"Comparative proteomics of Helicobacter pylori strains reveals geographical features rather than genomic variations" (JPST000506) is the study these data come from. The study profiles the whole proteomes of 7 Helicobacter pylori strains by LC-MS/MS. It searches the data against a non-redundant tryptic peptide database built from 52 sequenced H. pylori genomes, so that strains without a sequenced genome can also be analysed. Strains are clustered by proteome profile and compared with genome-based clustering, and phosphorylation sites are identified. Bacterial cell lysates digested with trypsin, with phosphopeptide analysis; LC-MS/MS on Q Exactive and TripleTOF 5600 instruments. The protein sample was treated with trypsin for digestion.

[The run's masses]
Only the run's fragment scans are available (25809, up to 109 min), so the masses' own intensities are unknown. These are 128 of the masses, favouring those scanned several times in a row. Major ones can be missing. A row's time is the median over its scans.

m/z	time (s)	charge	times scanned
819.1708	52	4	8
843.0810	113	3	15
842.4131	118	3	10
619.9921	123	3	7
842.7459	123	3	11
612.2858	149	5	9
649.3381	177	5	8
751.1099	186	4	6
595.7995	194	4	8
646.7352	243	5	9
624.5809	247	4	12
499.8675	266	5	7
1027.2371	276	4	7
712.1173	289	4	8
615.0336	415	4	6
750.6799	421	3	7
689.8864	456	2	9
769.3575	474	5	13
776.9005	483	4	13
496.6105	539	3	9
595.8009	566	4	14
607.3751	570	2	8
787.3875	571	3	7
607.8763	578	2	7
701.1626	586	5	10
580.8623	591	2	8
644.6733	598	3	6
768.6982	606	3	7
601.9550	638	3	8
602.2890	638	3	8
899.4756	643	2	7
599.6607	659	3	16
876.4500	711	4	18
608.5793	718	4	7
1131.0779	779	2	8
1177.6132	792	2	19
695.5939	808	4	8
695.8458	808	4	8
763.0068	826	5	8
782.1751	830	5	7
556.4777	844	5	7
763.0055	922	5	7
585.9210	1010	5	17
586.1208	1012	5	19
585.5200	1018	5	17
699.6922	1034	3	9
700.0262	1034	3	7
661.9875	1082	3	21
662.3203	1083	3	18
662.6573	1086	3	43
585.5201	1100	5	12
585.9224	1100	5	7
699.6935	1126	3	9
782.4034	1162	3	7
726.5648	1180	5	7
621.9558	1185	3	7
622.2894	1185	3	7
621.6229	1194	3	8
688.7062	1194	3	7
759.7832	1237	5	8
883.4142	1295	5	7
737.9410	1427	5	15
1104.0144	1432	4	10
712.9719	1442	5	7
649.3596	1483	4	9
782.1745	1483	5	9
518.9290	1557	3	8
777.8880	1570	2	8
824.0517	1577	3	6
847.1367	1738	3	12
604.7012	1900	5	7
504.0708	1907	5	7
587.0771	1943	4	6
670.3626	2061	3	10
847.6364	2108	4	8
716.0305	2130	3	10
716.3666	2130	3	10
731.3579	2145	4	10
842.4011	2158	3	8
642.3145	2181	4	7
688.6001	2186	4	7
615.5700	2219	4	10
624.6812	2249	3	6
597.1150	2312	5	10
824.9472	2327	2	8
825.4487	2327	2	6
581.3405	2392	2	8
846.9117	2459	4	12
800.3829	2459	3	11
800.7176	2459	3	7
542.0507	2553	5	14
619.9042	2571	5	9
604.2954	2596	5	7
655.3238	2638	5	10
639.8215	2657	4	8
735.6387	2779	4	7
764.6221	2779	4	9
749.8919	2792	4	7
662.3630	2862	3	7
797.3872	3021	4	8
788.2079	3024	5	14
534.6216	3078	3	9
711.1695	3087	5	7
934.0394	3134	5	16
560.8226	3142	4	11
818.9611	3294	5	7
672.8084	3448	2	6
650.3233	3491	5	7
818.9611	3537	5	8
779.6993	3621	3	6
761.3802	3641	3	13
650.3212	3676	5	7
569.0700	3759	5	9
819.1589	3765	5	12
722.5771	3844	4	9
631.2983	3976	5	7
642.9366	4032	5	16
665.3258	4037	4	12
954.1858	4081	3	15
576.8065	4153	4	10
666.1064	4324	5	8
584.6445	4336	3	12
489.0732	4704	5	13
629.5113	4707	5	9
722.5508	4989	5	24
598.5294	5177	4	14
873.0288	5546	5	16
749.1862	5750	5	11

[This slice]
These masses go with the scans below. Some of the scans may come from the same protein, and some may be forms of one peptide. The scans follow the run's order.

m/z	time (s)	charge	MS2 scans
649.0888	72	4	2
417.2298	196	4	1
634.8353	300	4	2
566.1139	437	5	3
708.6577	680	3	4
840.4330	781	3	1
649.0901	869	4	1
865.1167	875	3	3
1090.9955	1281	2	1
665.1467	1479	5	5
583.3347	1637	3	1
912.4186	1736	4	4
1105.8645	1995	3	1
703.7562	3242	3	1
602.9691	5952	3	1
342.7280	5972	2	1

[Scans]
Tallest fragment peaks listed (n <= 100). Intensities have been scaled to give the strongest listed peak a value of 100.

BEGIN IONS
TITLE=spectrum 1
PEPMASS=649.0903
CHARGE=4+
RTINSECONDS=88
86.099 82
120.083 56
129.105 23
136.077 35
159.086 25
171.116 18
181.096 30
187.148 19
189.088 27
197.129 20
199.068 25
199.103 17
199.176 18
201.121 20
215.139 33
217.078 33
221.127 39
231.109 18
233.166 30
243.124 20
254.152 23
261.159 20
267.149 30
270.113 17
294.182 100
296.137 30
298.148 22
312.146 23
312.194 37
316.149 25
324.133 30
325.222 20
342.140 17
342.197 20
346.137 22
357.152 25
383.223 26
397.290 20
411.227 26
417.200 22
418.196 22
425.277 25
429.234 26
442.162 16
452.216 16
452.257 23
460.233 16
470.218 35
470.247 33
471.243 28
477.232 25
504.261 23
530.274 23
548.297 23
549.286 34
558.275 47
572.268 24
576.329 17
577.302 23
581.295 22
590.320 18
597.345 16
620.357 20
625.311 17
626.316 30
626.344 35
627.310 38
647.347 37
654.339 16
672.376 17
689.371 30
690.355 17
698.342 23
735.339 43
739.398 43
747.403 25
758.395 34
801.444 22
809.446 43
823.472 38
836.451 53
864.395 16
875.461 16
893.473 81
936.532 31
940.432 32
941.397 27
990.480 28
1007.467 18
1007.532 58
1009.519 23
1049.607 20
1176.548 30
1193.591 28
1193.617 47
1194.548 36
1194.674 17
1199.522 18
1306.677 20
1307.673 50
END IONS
Rank 1: LFSEVIESAPTILWNGPLGVH(cam)EK
Estimated confidence: low, 45%
Other contenders: LFSEVIESAPTILWNGPLGVHE(cam)K (very low, 10%); LFSEVIESAPTIIWNGPLGVHE(cam)K (very low, 10%)
Explained peaks (best match):
86.10 immonium L/I
893.47 y8
1007.53 y9
120.08 immonium F
836.45 y7
558.28 b5-H2O
1193.62 y10
809.45 y14++
739.40 y6
233.17 a2
626.32 y5
689.37 b6
1176.55 y10-NH3
990.48 y9-NH3
471.24 internal-EVIE
383.22 internal-APTI
316.15 internal-SEV
477.23 b4
1009.52 y18++
504.26 y9++
261.16 b2
342.20 internal-EVI
1306.68 y11
452.22 y3-H2O
875.46 y8-H2O

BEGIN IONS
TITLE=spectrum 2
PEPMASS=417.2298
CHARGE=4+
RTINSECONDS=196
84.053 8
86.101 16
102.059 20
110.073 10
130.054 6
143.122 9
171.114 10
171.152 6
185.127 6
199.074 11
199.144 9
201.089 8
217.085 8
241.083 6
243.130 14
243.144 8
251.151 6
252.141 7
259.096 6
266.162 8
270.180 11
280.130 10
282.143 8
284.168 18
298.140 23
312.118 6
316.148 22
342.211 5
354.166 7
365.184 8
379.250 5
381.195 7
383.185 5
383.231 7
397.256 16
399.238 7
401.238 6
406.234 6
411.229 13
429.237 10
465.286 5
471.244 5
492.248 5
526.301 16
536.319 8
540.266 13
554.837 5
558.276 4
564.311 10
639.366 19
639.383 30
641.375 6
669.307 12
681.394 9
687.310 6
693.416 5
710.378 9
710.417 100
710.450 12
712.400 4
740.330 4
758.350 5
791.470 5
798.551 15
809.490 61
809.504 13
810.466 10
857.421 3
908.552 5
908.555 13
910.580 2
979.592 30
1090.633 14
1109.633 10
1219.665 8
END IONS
Rank 1: ESVLEEAVVALELHK
Estimated confidence: high, 90%
Explained peaks:
710.42 y6
809.49 y7
639.38 y5
979.59 y9
298.14 b3-H2O
316.15 b3
284.17 y2
397.26 y3
526.30 y4
1090.63 y10-H2O
540.27 b5-H2O
411.23 b4-H2O
908.56 y8
669.31 b6-H2O
270.18 internal-AVV
199.07 b2-H2O
429.24 b4
110.07 immonium H
171.11 internal-AV
199.14 internal-VV
266.16 y2-H2O
201.09 internal-EA
217.09 b2
1219.67 y11-H2O
687.31 b6
185.13 internal-AL
251.15 internal-LH
401.24 a4
471.24 internal-VLEE
758.35 b7
791.47 y7-H2O
558.28 b5
857.42 b8

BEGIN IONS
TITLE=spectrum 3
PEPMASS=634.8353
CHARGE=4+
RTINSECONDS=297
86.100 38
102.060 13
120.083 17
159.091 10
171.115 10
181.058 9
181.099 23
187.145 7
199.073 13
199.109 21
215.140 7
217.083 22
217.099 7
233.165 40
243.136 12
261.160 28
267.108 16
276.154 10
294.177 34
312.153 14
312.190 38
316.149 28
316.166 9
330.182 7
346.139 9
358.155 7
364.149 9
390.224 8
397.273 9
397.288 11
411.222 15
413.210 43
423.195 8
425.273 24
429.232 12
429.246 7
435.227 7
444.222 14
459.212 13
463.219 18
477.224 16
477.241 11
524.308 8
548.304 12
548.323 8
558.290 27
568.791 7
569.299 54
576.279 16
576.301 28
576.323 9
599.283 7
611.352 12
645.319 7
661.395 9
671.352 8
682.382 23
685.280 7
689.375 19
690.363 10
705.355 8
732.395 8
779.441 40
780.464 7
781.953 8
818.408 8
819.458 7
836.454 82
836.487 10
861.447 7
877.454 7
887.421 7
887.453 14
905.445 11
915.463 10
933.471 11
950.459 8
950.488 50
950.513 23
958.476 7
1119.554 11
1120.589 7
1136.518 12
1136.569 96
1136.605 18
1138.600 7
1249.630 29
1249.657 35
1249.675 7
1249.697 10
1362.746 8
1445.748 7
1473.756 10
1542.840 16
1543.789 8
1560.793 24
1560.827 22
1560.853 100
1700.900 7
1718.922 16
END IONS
Rank 1: LFSEVIESAPTILWNGPLGVHEK
Estimated confidence: low, 50%
Other contenders: LFSEVIESAPTIIWNGPLGVHEK (low, 50%)
Explained peaks (best match):
1560.85 y14
1136.57 y10
836.45 y8
569.30 y5
413.21 y3
233.17 a2
779.44 y7
312.19 internal-PTI
576.30 b5
316.15 internal-SEV
261.16 b2
558.29 b5-H2O
425.27 internal-PTIL
181.10 internal-PT-H2O
950.51 y9
682.38 y6
217.08 internal-SE
199.11 internal-PT
689.38 b6
463.22 internal-FSEV
120.08 immonium F
1542.84 y14-H2O
267.11 internal-HE
1718.92 y16
887.45 b8-H2O
199.07 internal-SE-H2O
429.23 internal-SEVI
548.30 a5
611.35 internal-PTILW
477.24 b4
1119.55 y10-NH3
933.47 y9-NH3
905.45 b8
915.46 y17-H2O++
159.09 immonium W
276.15 y2
364.15 internal-FSE
346.14 internal-FSE-H2O
423.20 internal-GVHE
732.40 y13++
390.22 y7++
1362.75 y12
568.79 y10++
1700.90 b15
958.48 b9-H2O
1249.68 y11
187.15 internal-TI-CO
330.18 b3-H2O
215.14 internal-TI
1138.60 y21++

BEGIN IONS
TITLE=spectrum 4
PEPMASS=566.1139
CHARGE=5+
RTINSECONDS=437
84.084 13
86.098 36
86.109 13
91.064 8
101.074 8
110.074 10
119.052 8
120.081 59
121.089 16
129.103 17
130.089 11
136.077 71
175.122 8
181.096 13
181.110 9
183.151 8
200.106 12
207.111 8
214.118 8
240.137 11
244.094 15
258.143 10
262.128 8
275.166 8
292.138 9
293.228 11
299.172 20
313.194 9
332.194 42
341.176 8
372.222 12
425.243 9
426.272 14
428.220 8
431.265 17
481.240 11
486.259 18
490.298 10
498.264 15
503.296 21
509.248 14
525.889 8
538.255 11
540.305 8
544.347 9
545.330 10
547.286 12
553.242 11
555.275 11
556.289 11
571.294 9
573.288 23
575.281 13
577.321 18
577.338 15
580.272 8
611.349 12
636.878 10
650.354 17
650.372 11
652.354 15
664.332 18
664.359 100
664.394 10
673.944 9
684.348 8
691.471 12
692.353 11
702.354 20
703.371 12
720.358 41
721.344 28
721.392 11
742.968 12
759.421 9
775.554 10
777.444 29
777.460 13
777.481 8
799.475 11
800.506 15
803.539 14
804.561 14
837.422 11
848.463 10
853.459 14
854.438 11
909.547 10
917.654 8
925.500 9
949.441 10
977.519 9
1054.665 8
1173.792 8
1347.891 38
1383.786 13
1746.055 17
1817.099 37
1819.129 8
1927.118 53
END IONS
Rank 1: KEIDSFYQAFNHPLRPLLLIVGGAK
Estimated confidence: high, 90%
Explained peaks:
136.08 immonium Y
120.08 immonium F
1927.12 y18-NH3
332.19 y4
720.36 b6
86.10 immonium L/I
573.29 b5
702.35 b6-H2O
486.26 b4
129.10 y1-H2O
431.27 y5
240.14 b2-H2O
555.28 b5-H2O
258.14 b2
110.07 immonium H
544.35 y6
673.94 y13++
214.12 internal-VGG

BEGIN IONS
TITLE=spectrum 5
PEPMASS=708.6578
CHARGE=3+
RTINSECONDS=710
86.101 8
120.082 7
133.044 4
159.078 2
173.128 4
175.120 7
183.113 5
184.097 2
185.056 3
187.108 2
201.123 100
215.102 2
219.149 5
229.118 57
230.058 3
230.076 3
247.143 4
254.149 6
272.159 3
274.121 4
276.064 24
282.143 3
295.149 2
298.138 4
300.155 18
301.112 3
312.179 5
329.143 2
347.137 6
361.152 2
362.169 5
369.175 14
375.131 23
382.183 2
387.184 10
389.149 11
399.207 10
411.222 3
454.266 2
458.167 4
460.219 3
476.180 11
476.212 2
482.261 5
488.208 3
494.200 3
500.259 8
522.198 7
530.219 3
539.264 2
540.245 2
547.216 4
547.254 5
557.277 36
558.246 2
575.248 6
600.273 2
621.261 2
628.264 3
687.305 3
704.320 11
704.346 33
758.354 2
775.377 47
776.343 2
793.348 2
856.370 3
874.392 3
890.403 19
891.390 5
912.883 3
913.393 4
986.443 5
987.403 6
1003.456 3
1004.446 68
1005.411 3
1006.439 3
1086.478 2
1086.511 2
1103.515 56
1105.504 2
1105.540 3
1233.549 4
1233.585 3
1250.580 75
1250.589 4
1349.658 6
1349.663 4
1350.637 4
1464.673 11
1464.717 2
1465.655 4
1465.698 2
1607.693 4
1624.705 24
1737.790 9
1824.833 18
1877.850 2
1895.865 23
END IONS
Rank 1: DLASLC(cam)DVFVNDAFGTSHR
Estimated confidence: very high, 99%
Explained peaks:
201.12 a2
1004.45 y9
229.12 b2
1103.52 y10
775.38 y7
557.28 y5
704.35 y6
1624.71 b15
276.06 internal-C(cam)D
1895.87 y17
375.13 internal-C(cam)DV
890.40 y8
300.16 b3
1824.83 y16
369.18 b4-H2O
476.18 internal-SLC(cam)D
1464.67 y13
389.15 internal-LC(cam)D
399.21 y3
387.18 b4
1737.79 y15
500.26 y4
175.12 y1
522.20 internal-C(cam)DVF
120.08 immonium F
1349.66 y12
362.17 internal-DVF
482.26 b5-H2O
986.44 y9-H2O
312.18 y2
219.15 internal-VF-CO
1233.55 y11-NH3
1250.59 y11
247.14 internal-VF
133.04 immonium C(cam)
1607.69 b15-NH3
274.12 internal-LC(cam)
1003.46 b9-H2O
874.39 b8
230.08 internal-ND
301.11 internal-NDA
272.16 a3
282.14 b3-H2O
215.10 internal-DV
476.21 internal-FVND
295.15 y2-NH3
758.35 y7-NH3
1877.85 y17-H2O
382.18 y3-NH3
539.26 y5-H2O
329.14 internal-VND
187.11 internal-DV-CO
540.25 y5-NH3
361.15 internal-SLC(cam)
1086.51 y10-NH3

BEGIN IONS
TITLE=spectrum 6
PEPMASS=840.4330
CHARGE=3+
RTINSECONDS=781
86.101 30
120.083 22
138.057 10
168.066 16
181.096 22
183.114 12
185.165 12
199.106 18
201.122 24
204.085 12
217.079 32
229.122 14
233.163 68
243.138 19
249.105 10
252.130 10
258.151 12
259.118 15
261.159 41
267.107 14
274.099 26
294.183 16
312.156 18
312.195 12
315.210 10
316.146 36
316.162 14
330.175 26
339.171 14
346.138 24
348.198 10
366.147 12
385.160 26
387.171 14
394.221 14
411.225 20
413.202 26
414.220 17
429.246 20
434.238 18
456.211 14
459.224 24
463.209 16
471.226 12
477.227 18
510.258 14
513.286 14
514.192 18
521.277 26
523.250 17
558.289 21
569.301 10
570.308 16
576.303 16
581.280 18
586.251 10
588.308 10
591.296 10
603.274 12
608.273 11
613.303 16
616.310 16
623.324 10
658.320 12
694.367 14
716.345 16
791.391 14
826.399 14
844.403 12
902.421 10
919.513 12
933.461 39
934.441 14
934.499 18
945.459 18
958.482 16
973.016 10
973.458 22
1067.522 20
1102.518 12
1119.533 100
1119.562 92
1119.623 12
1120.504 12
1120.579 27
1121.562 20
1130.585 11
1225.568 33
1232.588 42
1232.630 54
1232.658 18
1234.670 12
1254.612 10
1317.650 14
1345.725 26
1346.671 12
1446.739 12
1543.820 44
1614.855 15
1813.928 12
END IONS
Rank 1: LFSEVIESAPTILWN(-nh3)GPLGVHEK
Estimated confidence: very low, 35%
Other contenders: LFSEVIESAPTIIWN(-nh3)GPLGVHEK (very low, 35%)
Explained peaks (best match):
1119.56 y10
233.16 a2
1232.63 y11
1543.82 y14
261.16 b2
933.46 y9
316.15 internal-SEV
330.18 b3-H2O
1345.73 y12
459.22 b4-H2O
120.08 immonium F
558.29 b5-H2O
1121.56 y21-NH3++
477.23 b4
958.48 b9-H2O
576.30 b5
1614.86 y15
1813.93 y17-NH3
1102.52 y10-NH3
348.20 b3
569.30 y5

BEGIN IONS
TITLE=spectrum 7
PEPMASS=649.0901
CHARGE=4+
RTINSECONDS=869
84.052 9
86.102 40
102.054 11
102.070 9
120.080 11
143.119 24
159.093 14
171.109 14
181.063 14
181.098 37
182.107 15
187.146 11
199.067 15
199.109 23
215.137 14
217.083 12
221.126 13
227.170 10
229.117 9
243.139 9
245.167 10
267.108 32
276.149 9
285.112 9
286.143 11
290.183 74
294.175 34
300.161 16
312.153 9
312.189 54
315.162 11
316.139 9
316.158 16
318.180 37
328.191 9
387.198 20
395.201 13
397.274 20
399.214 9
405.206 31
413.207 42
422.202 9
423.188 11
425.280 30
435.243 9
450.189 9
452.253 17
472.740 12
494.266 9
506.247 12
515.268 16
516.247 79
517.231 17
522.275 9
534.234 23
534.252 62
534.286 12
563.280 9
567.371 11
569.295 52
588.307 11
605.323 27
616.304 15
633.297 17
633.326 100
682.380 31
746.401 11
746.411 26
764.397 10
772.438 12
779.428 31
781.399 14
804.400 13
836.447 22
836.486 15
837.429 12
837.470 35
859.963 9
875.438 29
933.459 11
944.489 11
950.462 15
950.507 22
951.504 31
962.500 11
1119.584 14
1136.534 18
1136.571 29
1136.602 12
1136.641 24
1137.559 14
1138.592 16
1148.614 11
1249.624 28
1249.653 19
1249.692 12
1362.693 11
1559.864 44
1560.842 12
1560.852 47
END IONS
Rank 1: (cam)-LFSEVIESAPTILWNGPLGVHEK
Estimated confidence: very low, 35%
Other contenders: (cam)-LFSEVIESAPTIIWNGPLGVHEK (very low, 35%)
Explained peaks (best match):
633.33 b5
516.25 b4-H2O
290.18 a2
534.25 b4
312.19 internal-PTI
569.30 y5
1560.85 y14
413.21 y3
318.18 b2
267.11 internal-HE
682.38 y6
405.21 b3
779.43 y7
1136.57 y10
875.44 b7
605.32 a5
746.41 b6
143.12 a1
836.45 y8
950.51 y9
387.20 b3-H2O
1249.65 y11
1138.59 y21++
171.11 b1
159.09 immonium W
215.14 internal-TI
395.20 y3-H2O
933.46 y9-NH3
102.05 immonium E
962.50 b8
120.08 immonium F
944.49 b8-H2O
276.15 y5-H2O++
494.27 y4-H2O
859.96 y16++
229.12 internal-EV

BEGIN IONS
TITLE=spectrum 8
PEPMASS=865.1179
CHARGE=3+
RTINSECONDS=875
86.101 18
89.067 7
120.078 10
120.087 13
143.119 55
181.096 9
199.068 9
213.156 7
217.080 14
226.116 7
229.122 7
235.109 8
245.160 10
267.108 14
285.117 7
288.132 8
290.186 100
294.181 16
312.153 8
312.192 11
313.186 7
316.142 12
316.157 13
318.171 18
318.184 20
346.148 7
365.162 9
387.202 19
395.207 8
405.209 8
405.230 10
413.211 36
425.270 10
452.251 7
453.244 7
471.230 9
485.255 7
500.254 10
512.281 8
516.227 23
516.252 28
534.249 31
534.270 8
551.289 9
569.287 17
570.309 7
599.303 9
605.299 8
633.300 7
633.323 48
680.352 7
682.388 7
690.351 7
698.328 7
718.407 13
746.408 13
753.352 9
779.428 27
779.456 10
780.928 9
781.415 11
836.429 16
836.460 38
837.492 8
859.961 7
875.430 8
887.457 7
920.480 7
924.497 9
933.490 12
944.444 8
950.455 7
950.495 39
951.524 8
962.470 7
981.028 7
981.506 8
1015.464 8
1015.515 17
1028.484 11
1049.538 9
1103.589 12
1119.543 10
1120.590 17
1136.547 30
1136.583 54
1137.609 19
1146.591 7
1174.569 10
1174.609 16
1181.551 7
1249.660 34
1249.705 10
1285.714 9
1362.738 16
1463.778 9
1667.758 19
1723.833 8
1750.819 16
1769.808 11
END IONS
Rank 1: (cam)-LFSEVIESAPTILWNGPLGVHEK
Estimated confidence: very low, 35%
Other contenders: (cam)-LFSEVIESAPTIIWNGPLGVHEK (very low, 35%)
Explained peaks (best match):
290.19 a2
143.12 a1
1136.58 y10
633.32 b5
950.50 y9
836.46 y8
413.21 y3
1249.66 y11
534.25 b4
516.25 b4-H2O
779.43 y7
318.18 b2
387.20 b3-H2O
1015.52 b9-H2O
1362.74 y12
294.18 internal-PTI-H2O
267.11 internal-HE
217.08 internal-SE
718.41 a6
746.41 b6
933.49 y9-NH3
312.19 internal-PTI
1119.54 y10-NH3
120.08 immonium F
780.93 y14++
551.29 y5-H2O
924.50 y17++
199.07 internal-SE-H2O
1463.78 y13
471.23 internal-LWNG
512.28 y4
405.21 b3
235.11 internal-FS
395.21 y3-H2O
682.39 y6
962.47 b8
859.96 y16++
981.03 y18++

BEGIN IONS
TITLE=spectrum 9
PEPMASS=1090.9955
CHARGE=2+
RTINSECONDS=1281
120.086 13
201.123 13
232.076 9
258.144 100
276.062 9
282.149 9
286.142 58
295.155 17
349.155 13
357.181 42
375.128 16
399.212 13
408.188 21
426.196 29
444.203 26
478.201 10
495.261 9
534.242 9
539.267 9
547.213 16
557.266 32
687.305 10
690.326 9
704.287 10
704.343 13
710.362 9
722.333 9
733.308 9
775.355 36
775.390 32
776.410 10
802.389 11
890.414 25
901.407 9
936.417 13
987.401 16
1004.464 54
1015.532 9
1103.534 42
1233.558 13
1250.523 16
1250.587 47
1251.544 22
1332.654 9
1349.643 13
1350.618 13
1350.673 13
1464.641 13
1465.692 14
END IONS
Compared with scan 5, this peptide measures about 57.02 Da heavier. Shared peaks include that scan's y3, y6, y7, y8, y9, y10, y11 and y12. Shifted by that mass: that scan's b2 to 286.14, b3 to 357.18, b4 to 444.20.
Rank 1: (cam)-DLASLC(cam)DVFVNDAFGTSHR
Estimated confidence: low, 60%
Other contenders: D(cam)LASLC(cam)DVFVNDAFGTSHR (very low, 10%)
Explained peaks (best match):
258.14 a2
286.14 b2
1004.46 y9
1250.59 y11
357.18 b3
1103.53 y10
775.39 y7
426.20 b4-H2O
444.20 b4
890.41 y8
295.16 y2-NH3
1233.56 y11-NH3
704.34 y6
201.12 internal-SL
399.21 y3
1349.64 y12
539.27 y5-H2O
1332.65 y12-NH3

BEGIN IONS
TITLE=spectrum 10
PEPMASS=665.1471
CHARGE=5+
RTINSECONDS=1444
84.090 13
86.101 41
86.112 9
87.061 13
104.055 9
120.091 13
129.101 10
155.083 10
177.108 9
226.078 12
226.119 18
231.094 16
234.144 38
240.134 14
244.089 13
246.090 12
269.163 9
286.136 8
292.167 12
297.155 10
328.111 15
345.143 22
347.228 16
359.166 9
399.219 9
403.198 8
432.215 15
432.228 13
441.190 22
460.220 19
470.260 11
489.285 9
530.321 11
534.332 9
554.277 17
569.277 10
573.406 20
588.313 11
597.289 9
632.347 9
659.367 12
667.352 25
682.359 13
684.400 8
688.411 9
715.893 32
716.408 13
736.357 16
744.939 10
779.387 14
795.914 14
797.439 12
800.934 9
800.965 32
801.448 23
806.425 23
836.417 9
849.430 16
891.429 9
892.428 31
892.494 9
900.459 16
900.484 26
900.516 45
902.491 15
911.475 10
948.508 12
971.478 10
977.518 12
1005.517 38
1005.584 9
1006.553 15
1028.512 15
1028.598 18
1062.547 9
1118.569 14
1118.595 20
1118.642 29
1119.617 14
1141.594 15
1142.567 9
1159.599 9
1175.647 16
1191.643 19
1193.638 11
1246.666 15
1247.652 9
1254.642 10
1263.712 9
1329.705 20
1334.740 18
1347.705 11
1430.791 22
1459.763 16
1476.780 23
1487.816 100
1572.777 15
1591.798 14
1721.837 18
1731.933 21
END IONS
Rank 1: LGVEAEVHGIIGATENMIGPAAYKPDDILISK
Estimated confidence: very high, 99%
Explained peaks:
1487.82 y14
900.52 y8
1005.52 b10
234.14 y2
800.97 y15++
715.89 y13++
1118.64 b11
1476.78 b15
1430.79 y13
345.14 internal-TEN
1731.93 y16
1329.71 b14-H2O
573.41 y5
1191.64 y10
1028.60 y9
226.12 internal-GPA
1721.84 b17
554.28 internal-PDDIL
347.23 y3
1175.65 b12
1572.78 b16-H2O
1246.67 b13
328.11 internal-PDD
240.13 internal-PAA
795.91 b16++
470.26 b5
1347.71 b14
129.10 y1-H2O
297.16 internal-GPAA
688.41 y6
104.06 immonium M
399.22 b4
403.20 internal-PAAY

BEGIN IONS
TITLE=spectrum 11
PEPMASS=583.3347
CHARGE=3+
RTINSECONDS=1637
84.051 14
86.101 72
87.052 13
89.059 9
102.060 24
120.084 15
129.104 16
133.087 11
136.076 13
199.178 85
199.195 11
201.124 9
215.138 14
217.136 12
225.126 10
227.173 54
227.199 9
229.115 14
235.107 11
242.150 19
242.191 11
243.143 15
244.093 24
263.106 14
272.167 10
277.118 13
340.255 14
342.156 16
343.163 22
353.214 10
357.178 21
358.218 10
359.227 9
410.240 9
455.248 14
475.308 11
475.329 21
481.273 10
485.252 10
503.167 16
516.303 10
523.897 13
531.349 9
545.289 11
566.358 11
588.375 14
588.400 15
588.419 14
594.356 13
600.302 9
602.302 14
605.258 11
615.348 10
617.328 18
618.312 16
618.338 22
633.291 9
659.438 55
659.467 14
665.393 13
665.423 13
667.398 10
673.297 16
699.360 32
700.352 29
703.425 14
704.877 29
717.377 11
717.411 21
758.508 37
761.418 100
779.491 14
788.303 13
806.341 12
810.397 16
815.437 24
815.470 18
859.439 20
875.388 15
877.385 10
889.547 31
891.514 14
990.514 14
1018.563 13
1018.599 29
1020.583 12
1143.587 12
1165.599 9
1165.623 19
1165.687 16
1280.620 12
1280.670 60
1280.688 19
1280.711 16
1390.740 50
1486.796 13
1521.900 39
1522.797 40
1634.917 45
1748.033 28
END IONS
Rank 1: LLLQDFEMVALSLKK
Estimated confidence: very high, 99%
Explained peaks:
761.42 y13++
199.18 a2
659.44 y6
227.17 b2
1390.74 y12-H2O
1634.92 y14
758.51 y7
889.55 y8
704.88 y12++
1018.60 y9
475.33 y4
357.18 internal-LQD
1280.69 y11
1165.69 y10
588.40 y5
990.51 b8
340.26 b3
1143.59 b10-NH3
Probably co-isolated: APLAQIAINAGYDGGVVVNEVQK (4+), giving b4 353.21, b5 481.27, b6 594.36, b7 665.39, b11 1020.58

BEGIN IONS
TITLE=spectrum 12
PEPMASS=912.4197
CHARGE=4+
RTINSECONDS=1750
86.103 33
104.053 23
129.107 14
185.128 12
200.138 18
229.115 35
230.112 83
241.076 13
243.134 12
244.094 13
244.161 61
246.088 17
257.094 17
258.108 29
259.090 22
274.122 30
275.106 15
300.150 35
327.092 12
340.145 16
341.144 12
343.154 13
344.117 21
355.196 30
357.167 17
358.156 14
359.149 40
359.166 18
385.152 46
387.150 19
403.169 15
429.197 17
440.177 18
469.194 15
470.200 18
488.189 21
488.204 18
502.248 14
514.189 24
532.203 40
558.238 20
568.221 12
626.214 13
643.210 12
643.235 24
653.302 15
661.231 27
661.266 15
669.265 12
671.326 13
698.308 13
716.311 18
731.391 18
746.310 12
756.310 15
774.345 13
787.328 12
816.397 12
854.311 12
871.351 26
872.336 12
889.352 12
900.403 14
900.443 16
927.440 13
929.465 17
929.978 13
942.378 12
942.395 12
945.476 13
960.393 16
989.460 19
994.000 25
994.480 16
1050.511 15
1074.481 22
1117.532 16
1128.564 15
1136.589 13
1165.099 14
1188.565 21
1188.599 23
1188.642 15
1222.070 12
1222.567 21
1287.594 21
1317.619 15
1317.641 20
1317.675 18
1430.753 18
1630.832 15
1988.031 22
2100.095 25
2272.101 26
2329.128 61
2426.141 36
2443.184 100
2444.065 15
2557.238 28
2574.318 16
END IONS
Rank 1: (ac)-MTQEELDALMNGGDLENLEALEAKEETKEEPK
Estimated confidence: very high, 99%
Explained peaks:
2443.18 y22
230.11 internal-TQ
244.16 y2
2329.13 y21
385.15 b3-H2O
532.20 b4
2426.14 y22-NH3
229.12 internal-LD
355.20 y3-H2O
258.11 internal-QE
2557.24 y23-NH3
871.35 b7-H2O
2272.10 y20
994.00 y17++
2100.10 y18
643.24 b5-H2O
514.19 b4-H2O
1188.60 y10
104.05 immonium M
259.09 internal-EE
344.12 internal-NGGD
1287.59 y23++
1222.57 y22++ iso1
1317.64 y11
989.46 y8
387.15 internal-QEE
200.14 internal-AK
1430.75 y12
731.39 y6
929.47 y16++
429.20 internal-ELDA
246.09 internal-MN
257.09 b2-H2O
960.39 b8
756.31 b6-H2O
1630.83 y14
275.11 b2
403.17 b3
358.16 internal-ELD
502.25 y4
774.35 b6
243.13 internal-EL
889.35 b7
942.40 b8-H2O
872.34 b7-NH3
1222.07 y22++
185.13 internal-AL

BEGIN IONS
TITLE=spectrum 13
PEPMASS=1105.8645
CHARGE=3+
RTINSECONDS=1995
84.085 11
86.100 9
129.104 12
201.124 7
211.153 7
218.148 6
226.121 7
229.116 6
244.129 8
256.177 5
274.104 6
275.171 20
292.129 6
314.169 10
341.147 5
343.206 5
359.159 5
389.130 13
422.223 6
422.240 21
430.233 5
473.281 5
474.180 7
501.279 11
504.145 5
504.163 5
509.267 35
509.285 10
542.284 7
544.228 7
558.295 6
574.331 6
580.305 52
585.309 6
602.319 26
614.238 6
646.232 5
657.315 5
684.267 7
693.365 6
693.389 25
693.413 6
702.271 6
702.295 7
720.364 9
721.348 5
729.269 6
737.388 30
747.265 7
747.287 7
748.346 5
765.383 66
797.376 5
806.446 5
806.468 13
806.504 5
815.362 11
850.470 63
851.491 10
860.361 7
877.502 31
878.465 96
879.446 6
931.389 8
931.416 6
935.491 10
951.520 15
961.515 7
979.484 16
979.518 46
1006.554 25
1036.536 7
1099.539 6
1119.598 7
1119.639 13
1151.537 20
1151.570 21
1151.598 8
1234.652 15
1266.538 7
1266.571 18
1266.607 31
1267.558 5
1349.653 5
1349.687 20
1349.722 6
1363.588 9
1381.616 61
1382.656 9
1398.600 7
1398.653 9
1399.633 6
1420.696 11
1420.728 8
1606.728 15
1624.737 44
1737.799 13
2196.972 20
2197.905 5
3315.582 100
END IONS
Rank 1: RVSSATYITGDDDKDLASADDIEALIASFGAK
Estimated confidence: very high, 99%
Explained peaks:
3315.58 parent
878.47 b8
765.38 b7
850.47 a8
1381.62 b13
580.31 y6
979.52 b9
1624.74 b15
509.27 y5
877.50 y9
1266.61 b12
737.39 a7
602.32 b6
1006.55 y10
693.39 y7
1151.57 b11
422.24 y4
275.17 y3
1349.69 y13
2196.97 b21
1234.65 y12
951.52 a9
1606.73 b15-H2O
1737.80 b16
806.47 y8
1119.64 y11
389.13 internal-TGDD
501.28 b5
314.17 internal-IEA
1363.59 b13-H2O
1420.73 y14
244.13 internal-DK
201.12 y2-NH3
1036.54 b10
474.18 internal-DDDK
961.52 b9-H2O
218.15 y2
585.31 b6-NH3
292.13 internal-SFG
574.33 a6
274.10 internal-TGD
1399.63 y27-NH3++
229.12 internal-DL
343.21 b3
430.23 b4
256.18 b2
473.28 a5
748.35 b7-NH3

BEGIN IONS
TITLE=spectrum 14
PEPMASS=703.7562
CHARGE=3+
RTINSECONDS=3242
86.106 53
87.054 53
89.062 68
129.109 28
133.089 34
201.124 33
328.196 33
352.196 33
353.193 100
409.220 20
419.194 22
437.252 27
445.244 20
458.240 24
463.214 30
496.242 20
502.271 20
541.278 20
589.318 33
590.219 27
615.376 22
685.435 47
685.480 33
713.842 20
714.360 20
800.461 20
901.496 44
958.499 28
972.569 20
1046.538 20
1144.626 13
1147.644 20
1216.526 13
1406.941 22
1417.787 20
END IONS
Rank 1: unassigned

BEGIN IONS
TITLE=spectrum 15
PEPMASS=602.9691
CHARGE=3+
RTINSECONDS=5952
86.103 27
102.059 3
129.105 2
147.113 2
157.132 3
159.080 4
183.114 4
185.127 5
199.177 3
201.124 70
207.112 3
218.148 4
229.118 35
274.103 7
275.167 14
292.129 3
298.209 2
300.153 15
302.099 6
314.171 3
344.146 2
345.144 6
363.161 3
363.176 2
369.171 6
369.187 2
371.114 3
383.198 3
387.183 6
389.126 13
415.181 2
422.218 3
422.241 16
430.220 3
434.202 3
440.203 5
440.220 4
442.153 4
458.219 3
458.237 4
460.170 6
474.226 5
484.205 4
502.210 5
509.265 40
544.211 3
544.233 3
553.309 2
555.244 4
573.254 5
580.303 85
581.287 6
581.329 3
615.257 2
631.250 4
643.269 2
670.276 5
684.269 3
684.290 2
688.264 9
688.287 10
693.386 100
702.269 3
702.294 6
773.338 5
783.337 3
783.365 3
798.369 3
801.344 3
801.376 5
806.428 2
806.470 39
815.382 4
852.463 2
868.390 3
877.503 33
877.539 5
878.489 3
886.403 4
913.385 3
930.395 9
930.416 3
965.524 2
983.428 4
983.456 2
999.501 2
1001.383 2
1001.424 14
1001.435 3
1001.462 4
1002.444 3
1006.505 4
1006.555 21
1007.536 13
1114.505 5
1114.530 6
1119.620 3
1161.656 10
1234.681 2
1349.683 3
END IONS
Relative to scan 13, this peptide measures about 1508.69 Da lighter. The peaks in common include that scan's y5, y6, y7, y8, y9, y10, y11 and y13. Shifted by that mass: that scan's b16 to 229.12 (b2 here), b21 to 688.29 (b7 here).
Rank 1: DLASADDIEALIASFGAK
Estimated confidence: very high, 99%
Explained peaks:
693.39 y7
580.30 y6
201.12 a2
509.27 y5
806.47 y8
229.12 b2
877.50 y9
1006.56 y10
422.24 y4
300.15 b3
275.17 y3
389.13 internal-SADD
688.29 b7
930.40 b9
274.10 internal-SAD
369.17 b4-H2O
387.18 b4
1114.53 b11
573.25 b6
670.28 b7-H2O
185.13 internal-LA
801.38 b8
218.15 y2
440.22 b5-H2O
983.43 b10-H2O
555.24 b6-H2O
1119.62 y11
363.16 internal-ASFG
1002.44 b10 iso1
1349.68 y13
292.13 internal-SFG
783.37 b8-H2O
157.13 internal-LA-CO
458.22 b5
314.17 internal-IEA
1001.44 b10
415.18 internal-ADDI
147.11 y1
1234.68 y12
298.21 internal-ALI

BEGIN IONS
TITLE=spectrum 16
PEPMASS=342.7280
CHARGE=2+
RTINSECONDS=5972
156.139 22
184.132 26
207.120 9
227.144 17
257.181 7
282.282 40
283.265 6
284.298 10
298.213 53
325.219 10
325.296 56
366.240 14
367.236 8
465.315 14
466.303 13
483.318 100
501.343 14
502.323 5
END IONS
Rank 1: not identified

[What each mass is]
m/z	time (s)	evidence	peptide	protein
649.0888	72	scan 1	LFSEVIESAPTILWNGPLGVH(cam)EK (only a guess)	pgk, if the peptide is right
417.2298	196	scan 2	ESVLEEAVVALELHK	a variant or close relative of pepA
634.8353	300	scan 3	LFSEVIESAPTILWNGPLGVHEK (I or L uncertain)	pgk
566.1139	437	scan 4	KEIDSFYQAFNHPLRPLLLIVGGAK	pgk
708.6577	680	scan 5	DLASLC(cam)DVFVNDAFGTSHR	pgk
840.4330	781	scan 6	LFSEVIESAPTILWN(-nh3)GPLGVHEK (only a guess)	pgk, if the peptide is right
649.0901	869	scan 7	(cam)-LFSEVIESAPTILWNGPLGVHEK (only a guess)	pgk, if the peptide is right
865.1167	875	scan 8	(cam)-LFSEVIESAPTILWNGPLGVHEK (only a guess)	pgk, if the peptide is right
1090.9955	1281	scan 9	(cam)-DLASLC(cam)DVFVNDAFGTSHR (uncertain)	pgk, if the peptide is right
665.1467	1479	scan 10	LGVEAEVHGIIGATENMIGPAAYKPDDILISK	pepA
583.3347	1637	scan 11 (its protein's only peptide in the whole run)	LLLQDFEMVALSLKK	a variant or close relative of serS (rests on one peptide)
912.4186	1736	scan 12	(ac)-MTQEELDALMNGGDLENLEALEAKEETKEEPK	Chemotaxis protein (A0AAE7PHN8)
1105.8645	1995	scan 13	RVSSATYITGDDDKDLASADDIEALIASFGAK	Chemotaxis protein (A0AAE7PHN8)
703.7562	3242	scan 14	unknown	-
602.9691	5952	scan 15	DLASADDIEALIASFGAK	Chemotaxis protein (A0AAE7PHN8)
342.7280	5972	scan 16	unknown	-

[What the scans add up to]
- Scans 2 and 10: 2 peptides of Cytosol aminopeptidase (pepA, O25294) or of its close relatives.
- Scans 3, 4 and 5: 3 peptides of Phosphoglycerate kinase (pgk, P56154). These scans cover residues 140-158, 181-205 and 310-332 of its 402 residues. Scans 1, 6, 7, 8 and 9 may belong here too.
- Scans 12, 13 and 15: 3 peptides of Chemotaxis protein (HG562_00790, A0AAE7PHN8). These scans cover residues 1-32 and 208-239 of its 239 residues.